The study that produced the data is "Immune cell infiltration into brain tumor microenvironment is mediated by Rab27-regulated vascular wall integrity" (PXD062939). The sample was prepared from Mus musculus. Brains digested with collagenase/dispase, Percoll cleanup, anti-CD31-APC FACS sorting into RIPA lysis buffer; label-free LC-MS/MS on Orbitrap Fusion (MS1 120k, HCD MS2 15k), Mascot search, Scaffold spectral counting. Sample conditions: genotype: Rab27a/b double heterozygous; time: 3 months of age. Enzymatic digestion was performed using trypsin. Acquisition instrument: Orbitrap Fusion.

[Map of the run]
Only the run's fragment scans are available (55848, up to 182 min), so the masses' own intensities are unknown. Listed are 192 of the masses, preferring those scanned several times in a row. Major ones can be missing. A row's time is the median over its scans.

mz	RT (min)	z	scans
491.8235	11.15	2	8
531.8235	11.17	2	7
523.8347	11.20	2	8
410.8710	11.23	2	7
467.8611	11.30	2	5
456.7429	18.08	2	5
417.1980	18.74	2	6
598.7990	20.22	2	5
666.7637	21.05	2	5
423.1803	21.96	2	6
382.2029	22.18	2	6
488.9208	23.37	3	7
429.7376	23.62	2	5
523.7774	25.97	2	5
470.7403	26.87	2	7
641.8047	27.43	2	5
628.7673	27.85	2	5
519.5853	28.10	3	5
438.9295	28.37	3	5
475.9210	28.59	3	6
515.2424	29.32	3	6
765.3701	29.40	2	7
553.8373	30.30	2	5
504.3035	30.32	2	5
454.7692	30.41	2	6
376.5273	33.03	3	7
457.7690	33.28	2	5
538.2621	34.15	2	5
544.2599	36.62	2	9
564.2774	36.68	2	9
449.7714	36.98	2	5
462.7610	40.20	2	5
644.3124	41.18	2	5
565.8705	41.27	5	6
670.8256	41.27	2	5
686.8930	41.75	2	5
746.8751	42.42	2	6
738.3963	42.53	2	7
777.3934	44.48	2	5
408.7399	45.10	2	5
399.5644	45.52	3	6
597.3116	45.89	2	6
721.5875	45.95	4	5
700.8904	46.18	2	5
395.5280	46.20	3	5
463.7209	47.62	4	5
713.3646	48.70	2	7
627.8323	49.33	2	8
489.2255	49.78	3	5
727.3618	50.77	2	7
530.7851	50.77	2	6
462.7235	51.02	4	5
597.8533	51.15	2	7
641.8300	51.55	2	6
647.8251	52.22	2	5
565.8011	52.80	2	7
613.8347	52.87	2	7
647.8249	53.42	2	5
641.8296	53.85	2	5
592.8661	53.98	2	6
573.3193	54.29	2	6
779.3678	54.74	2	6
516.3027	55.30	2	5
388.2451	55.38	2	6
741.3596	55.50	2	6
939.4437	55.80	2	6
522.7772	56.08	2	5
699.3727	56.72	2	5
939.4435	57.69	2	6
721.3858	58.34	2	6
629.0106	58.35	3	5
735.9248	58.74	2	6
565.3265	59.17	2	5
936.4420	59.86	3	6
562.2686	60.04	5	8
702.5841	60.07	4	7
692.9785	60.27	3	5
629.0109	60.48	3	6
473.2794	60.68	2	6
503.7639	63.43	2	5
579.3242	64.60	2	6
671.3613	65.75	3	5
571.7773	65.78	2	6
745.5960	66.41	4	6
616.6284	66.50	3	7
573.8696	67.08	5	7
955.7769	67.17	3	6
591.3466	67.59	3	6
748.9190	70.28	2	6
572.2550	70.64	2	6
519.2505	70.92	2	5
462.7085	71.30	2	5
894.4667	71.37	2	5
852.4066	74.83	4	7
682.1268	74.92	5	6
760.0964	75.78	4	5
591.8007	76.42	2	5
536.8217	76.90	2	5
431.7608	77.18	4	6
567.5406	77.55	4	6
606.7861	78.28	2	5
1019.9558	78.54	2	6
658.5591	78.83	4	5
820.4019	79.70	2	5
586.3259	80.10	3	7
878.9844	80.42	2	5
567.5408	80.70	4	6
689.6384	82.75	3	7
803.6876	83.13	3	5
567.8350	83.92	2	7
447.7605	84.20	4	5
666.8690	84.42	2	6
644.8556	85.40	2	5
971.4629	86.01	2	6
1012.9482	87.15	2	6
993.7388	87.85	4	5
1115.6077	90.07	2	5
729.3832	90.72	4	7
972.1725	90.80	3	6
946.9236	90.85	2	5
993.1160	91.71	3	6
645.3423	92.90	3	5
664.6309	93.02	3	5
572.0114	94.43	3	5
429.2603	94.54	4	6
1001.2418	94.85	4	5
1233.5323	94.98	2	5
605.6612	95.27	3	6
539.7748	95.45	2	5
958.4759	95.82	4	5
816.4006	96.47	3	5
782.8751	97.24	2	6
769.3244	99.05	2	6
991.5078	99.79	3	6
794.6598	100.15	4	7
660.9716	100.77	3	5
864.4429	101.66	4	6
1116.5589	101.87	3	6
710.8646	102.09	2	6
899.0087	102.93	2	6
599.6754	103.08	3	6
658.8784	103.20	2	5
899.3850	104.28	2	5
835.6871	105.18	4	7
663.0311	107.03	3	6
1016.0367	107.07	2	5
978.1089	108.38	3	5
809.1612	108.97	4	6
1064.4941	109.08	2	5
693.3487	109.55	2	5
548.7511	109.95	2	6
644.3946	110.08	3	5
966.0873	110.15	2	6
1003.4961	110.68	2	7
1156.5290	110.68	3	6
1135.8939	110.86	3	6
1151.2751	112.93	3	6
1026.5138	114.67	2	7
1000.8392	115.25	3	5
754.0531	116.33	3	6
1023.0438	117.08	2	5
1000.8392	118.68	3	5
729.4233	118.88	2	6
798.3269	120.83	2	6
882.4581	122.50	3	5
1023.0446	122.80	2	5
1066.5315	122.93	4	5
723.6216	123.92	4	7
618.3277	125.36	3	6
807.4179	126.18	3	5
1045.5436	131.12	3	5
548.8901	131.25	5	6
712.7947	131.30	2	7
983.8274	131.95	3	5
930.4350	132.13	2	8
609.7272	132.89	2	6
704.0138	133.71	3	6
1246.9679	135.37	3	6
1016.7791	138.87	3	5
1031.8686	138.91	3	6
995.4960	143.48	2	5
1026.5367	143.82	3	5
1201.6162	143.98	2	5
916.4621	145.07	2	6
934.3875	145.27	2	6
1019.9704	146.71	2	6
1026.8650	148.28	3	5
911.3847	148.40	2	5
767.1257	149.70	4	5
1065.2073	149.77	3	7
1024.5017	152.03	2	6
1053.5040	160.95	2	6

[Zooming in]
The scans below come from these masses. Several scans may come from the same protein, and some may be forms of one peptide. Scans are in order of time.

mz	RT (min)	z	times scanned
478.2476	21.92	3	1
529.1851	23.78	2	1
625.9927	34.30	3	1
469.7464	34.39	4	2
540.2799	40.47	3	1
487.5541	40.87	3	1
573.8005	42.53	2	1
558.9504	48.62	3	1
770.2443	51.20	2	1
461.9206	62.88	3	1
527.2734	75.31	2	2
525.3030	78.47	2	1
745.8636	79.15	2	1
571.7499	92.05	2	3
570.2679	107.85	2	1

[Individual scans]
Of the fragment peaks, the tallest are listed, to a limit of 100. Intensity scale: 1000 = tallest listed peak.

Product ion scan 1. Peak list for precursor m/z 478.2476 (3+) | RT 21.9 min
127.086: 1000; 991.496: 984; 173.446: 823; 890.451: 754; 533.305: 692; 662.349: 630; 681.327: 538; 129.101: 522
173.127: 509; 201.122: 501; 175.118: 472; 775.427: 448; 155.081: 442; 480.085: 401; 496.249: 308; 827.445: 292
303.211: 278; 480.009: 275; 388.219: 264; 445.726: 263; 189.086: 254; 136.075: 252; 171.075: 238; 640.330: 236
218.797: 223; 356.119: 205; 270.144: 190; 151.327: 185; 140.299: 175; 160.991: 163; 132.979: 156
Interpretation: GPSTVTDLEETKR (confidence 99%)
Source protein: AP-2 complex subunit alpha-2 (Ap2a2, P17427)
Fragment annotation: 127.086 = a2+, 155.081 = b2+, 171.075 = int. ST-H2O, 173.127 = int. TV-CO, 175.118 = y1+, 189.086 = int. ST, 201.122 = int. TV, 303.211 = y2+, 388.219 = y6++, 445.726 = y7++, 496.249 = y8++, 533.305 = y4+, 662.349 = y5+, 775.427 = y6+, 890.451 = y7+, 991.496 = y8+

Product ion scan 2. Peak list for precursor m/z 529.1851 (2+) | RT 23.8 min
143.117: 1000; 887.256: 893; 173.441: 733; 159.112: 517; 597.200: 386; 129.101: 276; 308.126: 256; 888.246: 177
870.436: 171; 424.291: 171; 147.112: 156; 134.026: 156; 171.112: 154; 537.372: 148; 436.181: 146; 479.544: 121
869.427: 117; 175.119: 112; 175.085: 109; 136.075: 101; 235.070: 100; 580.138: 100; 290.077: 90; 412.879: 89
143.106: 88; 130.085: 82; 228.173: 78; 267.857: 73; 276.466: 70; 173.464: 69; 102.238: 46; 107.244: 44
Interpretation: GIC[+58.0055]EC[+58.0055]GAC[+58.0055]K (confidence 90%)
Source protein: Integrin beta-1 (Itgb1, P09055)
Fragment annotation: 129.101 = y1-H2O+, 130.085 = y1-NH3+, 143.117 = a2+, 147.112 = y1+, 171.112 = b2+, 290.077 = int. C[+58.0055]GA, 308.126 = y2+, 436.181 = y4+, 597.200 = y5+, 887.256 = y7+

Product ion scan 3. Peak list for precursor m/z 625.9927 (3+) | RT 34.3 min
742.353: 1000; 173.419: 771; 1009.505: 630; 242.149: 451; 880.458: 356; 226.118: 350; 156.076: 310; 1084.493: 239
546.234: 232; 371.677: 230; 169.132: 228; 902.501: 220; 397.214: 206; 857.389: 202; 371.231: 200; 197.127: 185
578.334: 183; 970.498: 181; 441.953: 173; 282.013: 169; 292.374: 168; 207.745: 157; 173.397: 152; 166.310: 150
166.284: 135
Interpretation: EKLPQPVQVDPVTHC[+58.0055]K (confidence 90%)
Source protein: Integrin beta-1 (Itgb1, P09055)
Fragment annotation: 371.231 = b3+, 371.677 = y6++, 546.234 = y4+, 578.334 = b5-H2O+, 742.353 = y6+, 857.389 = y7+, 902.501 = b8-H2O+, 1084.493 = y9+

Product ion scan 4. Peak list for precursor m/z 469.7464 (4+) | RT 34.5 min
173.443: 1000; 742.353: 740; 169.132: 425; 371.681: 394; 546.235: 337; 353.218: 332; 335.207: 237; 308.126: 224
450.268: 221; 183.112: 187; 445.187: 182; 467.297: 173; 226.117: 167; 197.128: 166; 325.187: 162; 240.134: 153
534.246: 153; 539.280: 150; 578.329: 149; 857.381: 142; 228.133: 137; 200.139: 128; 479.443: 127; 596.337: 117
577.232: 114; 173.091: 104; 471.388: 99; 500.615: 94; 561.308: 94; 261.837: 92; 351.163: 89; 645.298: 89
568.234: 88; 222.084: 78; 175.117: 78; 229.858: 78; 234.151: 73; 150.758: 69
Same neutral mass as scan 3, at another charge and at about the same time. The peaks in common include that scan's y4+, y6+, y6++ and y7+.
Interpretation: EKLPQPVQVDPVTHC[+58.0055]K (confidence 90%)
Source protein: Integrin beta-1 (Itgb1, P09055)
Fragment annotation: 169.132 = int. PV-CO, 197.128 = int. PV, 200.139 = int. VQ-CO, 226.117 = int. PQ, 228.133 = int. VQ, 240.134 = b2-H2O+, 308.126 = y2+, 325.187 = int. QPV, 353.218 = b3-H2O+, 371.681 = y6++, 445.187 = y3+, 450.268 = b4-H2O+, 467.297 = int. KLPQ, 534.246 = y9-NH3++, 539.280 = int. PVQVD, 546.235 = y4+, 578.329 = b5-H2O+, 596.337 = b5+, 645.298 = y5+, 742.353 = y6+, 857.381 = y7+

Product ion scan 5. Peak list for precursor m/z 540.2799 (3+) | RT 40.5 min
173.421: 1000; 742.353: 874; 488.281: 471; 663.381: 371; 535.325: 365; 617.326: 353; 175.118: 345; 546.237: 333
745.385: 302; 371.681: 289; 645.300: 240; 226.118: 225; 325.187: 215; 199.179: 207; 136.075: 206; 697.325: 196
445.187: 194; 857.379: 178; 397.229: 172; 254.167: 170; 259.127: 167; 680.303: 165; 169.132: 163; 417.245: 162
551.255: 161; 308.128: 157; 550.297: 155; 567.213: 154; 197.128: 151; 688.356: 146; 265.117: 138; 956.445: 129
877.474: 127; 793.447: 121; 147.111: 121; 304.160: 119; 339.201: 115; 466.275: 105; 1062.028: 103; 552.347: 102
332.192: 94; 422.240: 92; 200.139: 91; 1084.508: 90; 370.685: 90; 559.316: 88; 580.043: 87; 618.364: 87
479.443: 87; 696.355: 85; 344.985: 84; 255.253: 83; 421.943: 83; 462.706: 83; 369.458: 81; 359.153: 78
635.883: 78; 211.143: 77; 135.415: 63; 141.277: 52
Against scan 3, the neutral mass is about 257.14 Da lighter. Recurring here: that scan's y4+, y6+, y6++, y7+ and y9+.
Interpretation: LPQPVQVDPVTHC[+58.0055]K (confidence 90%)
Source protein: Integrin beta-1 (Itgb1, P09055)
Fragment annotation: 147.111 = y1+, 211.143 = b2+, 308.128 = y2+, 325.187 = int. QPV, 339.201 = b3+, 371.681 = y6++, 422.240 = int. PQPV, 445.187 = y3+, 535.325 = b5+, 546.237 = y4+, 550.297 = int. PQPVQ, 645.300 = y5+, 663.381 = b6+, 742.353 = y6+, 857.379 = y7+, 877.474 = b8+, 956.445 = y8+, 1084.508 = y9+

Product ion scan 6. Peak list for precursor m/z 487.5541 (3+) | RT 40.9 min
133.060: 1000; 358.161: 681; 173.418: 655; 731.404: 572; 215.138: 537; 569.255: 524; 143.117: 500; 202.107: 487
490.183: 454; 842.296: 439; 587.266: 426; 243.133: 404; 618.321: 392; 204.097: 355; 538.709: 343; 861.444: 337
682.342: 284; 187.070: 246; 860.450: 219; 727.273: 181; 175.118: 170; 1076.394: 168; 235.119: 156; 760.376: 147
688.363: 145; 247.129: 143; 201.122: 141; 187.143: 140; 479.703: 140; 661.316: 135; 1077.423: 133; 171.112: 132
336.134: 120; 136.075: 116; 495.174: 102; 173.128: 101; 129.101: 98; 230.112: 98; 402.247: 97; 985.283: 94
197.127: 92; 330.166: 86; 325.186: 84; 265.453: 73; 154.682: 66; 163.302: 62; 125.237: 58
Interpretation: AVITPHDFDEC[+58.0055]R (confidence 90%)
Source protein: Ceramide transfer protein (Cert1, Q9EQG9)
Fragment annotation: 143.117 = a2+, 171.112 = b2+, 175.118 = y1+, 336.134 = y2+, 490.183 = y7++, 538.709 = y8++, 727.273 = y5+, 842.296 = y6+, 1076.394 = y8+

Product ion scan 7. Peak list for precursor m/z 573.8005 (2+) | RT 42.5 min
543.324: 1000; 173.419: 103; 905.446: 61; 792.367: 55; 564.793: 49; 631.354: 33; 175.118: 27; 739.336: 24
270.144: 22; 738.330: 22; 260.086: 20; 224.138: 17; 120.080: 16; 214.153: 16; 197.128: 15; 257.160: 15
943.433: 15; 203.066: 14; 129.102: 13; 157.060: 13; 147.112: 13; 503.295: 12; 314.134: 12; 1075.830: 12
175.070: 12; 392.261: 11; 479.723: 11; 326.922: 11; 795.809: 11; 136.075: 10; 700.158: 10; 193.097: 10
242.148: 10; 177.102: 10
Interpretation: QLLC[+58.0055]GAAVGTR (confidence 90%)
Source protein: Inosine-5'-monophosphate dehydrogenase 1 (Impdh1, P50096)
Fragment annotation: 175.118 = y1+, 214.153 = a2+, 224.138 = b2-H2O+, 242.148 = b2+, 503.295 = y5+, 564.793 = precursor-H2O++, 631.354 = y7+, 792.367 = y8+, 905.446 = y9+

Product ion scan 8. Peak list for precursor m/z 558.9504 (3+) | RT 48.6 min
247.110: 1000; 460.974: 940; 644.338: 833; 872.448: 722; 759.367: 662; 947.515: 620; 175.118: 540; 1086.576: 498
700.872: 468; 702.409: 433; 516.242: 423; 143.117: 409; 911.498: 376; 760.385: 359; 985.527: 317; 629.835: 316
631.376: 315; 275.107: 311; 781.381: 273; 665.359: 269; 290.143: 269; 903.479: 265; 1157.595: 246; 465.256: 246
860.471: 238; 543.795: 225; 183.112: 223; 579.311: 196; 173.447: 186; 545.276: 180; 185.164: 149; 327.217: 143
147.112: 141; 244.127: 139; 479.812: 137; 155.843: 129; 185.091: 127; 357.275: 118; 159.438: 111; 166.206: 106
Interpretation: LC[+58.0055]AATATILDKPEDR (confidence 90%)
Source protein: D-dopachrome decarboxylase (Ddt, O35215)
Fragment annotation: 175.118 = y1+, 244.127 = int. DK, 247.110 = a2+, 275.107 = b2+, 290.143 = y2+, 516.242 = y4+, 543.795 = y9++, 579.311 = y10++, 629.835 = y11++, 644.338 = y5+, 665.359 = y12++, 700.872 = y13++, 759.367 = y6+, 781.381 = y14++, 872.448 = y7+, 985.527 = y8+, 1086.576 = y9+, 1157.595 = y10+

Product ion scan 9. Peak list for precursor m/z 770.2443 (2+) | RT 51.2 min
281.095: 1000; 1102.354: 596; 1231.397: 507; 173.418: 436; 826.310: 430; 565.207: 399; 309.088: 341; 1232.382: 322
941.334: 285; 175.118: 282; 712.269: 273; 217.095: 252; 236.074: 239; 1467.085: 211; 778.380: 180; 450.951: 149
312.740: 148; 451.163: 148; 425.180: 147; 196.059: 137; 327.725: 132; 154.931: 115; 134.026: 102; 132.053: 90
Interpretation: FC[+58.0055]EC[+58.0055]DNFNC[+58.0055]DR (confidence 90%)
Source protein: Integrin beta-1 (Itgb1, P09055)
Fragment annotation: 175.118 = y1+, 281.095 = a2+, 309.088 = b2+, 451.163 = y3+, 565.207 = y4+, 712.269 = y5+, 826.310 = y6+, 941.334 = y7+, 1102.354 = y8+, 1231.397 = y9+

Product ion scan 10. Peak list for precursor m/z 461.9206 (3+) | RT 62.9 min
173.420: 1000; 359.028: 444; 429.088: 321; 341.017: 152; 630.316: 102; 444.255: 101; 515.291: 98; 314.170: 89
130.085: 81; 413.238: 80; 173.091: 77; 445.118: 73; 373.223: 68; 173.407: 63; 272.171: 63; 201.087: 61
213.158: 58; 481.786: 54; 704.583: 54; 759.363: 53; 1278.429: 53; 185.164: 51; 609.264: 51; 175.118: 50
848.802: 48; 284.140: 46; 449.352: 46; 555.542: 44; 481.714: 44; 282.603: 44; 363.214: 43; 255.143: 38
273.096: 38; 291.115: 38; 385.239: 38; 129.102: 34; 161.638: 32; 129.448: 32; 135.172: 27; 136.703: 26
Interpretation: AELVVIEDAATPR (confidence 99%)
Source protein: Paralemmin-1 (Palm, Q9Z0P4)
Fragment annotation: 173.091 = a2+, 175.118 = y1+, 201.087 = b2+, 255.143 = y2-NH3+, 272.171 = y2+, 314.170 = b3+, 373.223 = y3+, 413.238 = b4+, 444.255 = y4+, 515.291 = y5+, 630.316 = y6+, 759.363 = y7+

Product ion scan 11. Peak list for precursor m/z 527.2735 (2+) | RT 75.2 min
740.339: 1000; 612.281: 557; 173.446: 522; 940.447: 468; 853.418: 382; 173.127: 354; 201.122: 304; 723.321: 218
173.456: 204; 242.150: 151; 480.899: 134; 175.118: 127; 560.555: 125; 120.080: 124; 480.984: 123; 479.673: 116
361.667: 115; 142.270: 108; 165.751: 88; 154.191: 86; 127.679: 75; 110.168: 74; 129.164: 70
Interpretation: LSIQC[+58.0055]YLR (confidence 90%)
Source protein: Hydroxymethylglutaryl-CoA synthase, mitochondrial (Hmgcs2, P54869)
Fragment annotation: 173.127 = a2+, 175.118 = y1+, 201.122 = b2+, 242.150 = int. IQ, 612.281 = y4+, 723.321 = y5-NH3+, 740.339 = y5+, 853.418 = y6+, 940.447 = y7+

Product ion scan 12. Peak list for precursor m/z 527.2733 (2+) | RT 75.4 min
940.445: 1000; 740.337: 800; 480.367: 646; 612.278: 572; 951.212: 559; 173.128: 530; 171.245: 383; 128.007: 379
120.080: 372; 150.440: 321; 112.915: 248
The same precursor as scan 11 and at about the same time. Shared peaks include scan 11's y4+, y5+ and y7+.
Interpretation: LSIQC[+58.0055]YLR (confidence 90%)
Source protein: Hydroxymethylglutaryl-CoA synthase, mitochondrial (Hmgcs2, P54869)
Fragment annotation: 173.128 = a2+, 612.278 = y4+, 740.337 = y5+, 940.445 = y7+

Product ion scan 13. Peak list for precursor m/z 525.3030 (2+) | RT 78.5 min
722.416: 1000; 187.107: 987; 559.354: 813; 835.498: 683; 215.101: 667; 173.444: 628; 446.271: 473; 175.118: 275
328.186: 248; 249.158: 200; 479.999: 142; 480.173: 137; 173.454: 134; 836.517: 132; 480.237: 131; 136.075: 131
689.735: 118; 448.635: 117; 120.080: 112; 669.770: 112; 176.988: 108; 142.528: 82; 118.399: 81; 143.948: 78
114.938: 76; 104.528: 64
Interpretation: DVLYLSAIR (confidence 99%)
Source protein: Ceramide transfer protein (Cert1, Q9EQG9)
Fragment annotation: 136.075 = imm. Y, 175.118 = y1+, 187.107 = a2+, 215.101 = b2+, 328.186 = b3+, 446.271 = y4+, 559.354 = y5+, 722.416 = y6+, 835.498 = y7+

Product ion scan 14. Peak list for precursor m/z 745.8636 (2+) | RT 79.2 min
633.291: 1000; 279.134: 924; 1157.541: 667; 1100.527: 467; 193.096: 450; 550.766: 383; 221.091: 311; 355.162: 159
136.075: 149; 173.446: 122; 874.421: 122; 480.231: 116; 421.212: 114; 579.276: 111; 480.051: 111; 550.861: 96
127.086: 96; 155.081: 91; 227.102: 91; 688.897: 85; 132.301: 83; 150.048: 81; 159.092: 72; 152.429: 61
Interpretation: GYLGPEQLPDC[+58.0055]LK (confidence 90%)
Source protein: Malate dehydrogenase, mitochondrial (Mdh2, P08249)
Fragment annotation: 127.086 = int. GP-CO, 136.075 = imm. Y, 155.081 = int. GP, 193.096 = a2+, 221.091 = b2+, 227.102 = int. PE, 355.162 = int. PEQ, 421.212 = y3+, 550.766 = y9++, 579.276 = y10++, 633.291 = y5+, 874.421 = y7+, 1100.527 = y9+, 1157.541 = y10+

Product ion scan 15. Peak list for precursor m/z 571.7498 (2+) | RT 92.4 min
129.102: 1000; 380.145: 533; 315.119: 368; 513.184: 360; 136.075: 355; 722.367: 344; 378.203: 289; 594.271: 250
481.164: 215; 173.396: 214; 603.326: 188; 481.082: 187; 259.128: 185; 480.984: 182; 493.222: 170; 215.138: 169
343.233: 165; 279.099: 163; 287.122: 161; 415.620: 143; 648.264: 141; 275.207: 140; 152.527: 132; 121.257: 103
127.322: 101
Interpretation: not identified

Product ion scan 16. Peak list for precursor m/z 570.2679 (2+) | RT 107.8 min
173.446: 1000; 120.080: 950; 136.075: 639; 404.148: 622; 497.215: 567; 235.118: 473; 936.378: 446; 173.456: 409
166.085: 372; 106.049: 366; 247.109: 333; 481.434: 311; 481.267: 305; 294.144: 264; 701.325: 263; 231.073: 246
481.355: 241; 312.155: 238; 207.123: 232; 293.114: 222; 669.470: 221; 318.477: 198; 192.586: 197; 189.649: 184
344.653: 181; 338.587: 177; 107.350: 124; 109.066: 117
Interpretation: LC[+58.0055]ELLSEQF (confidence 90%)
Source protein: AP-2 complex subunit alpha-2 (Ap2a2, P17427)
Fragment annotation: 120.080 = imm. F, 166.085 = y1+, 247.109 = a2+, 294.144 = y2+, 404.148 = b3+

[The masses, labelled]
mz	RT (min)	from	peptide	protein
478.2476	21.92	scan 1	GPSTVTDLEETKR	Ap2a2
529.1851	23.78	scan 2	GIC[+58.0055]EC[+58.0055]GAC[+58.0055]K	Itgb1
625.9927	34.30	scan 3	EKLPQPVQVDPVTHC[+58.0055]K	Itgb1
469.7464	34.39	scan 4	EKLPQPVQVDPVTHC[+58.0055]K	Itgb1
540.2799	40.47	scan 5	LPQPVQVDPVTHC[+58.0055]K	Itgb1
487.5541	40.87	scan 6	AVITPHDFDEC[+58.0055]R	Cert1
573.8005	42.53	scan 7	QLLC[+58.0055]GAAVGTR	Impdh1
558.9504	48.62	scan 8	LC[+58.0055]AATATILDKPEDR	Ddt
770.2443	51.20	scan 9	FC[+58.0055]EC[+58.0055]DNFNC[+58.0055]DR	Itgb1
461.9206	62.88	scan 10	AELVVIEDAATPR	Palm
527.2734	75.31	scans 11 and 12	LSIQC[+58.0055]YLR	Hmgcs2
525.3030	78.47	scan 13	DVLYLSAIR	Cert1
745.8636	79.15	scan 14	GYLGPEQLPDC[+58.0055]LK	Mdh2
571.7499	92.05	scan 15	no label	-
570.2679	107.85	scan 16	LC[+58.0055]ELLSEQF	Ap2a2

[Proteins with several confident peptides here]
- Scans 1 and 16: 2 peptides of AP-2 complex subunit alpha-2 (Ap2a2, P17427). These scans cover residues 620-632 and 930-938 of its 938 residues.
- Scans 2, 3, 4, 5 and 9: 4 peptides of Integrin beta-1 (Itgb1, P09055). These scans cover residues 552-562, 611-619 and 677-692 of its 798 residues.
- Scans 6 and 13: 2 peptides of Ceramide transfer protein (Cert1, Q9EQG9). These scans cover residues 74-85 and 505-513 of its 624 residues.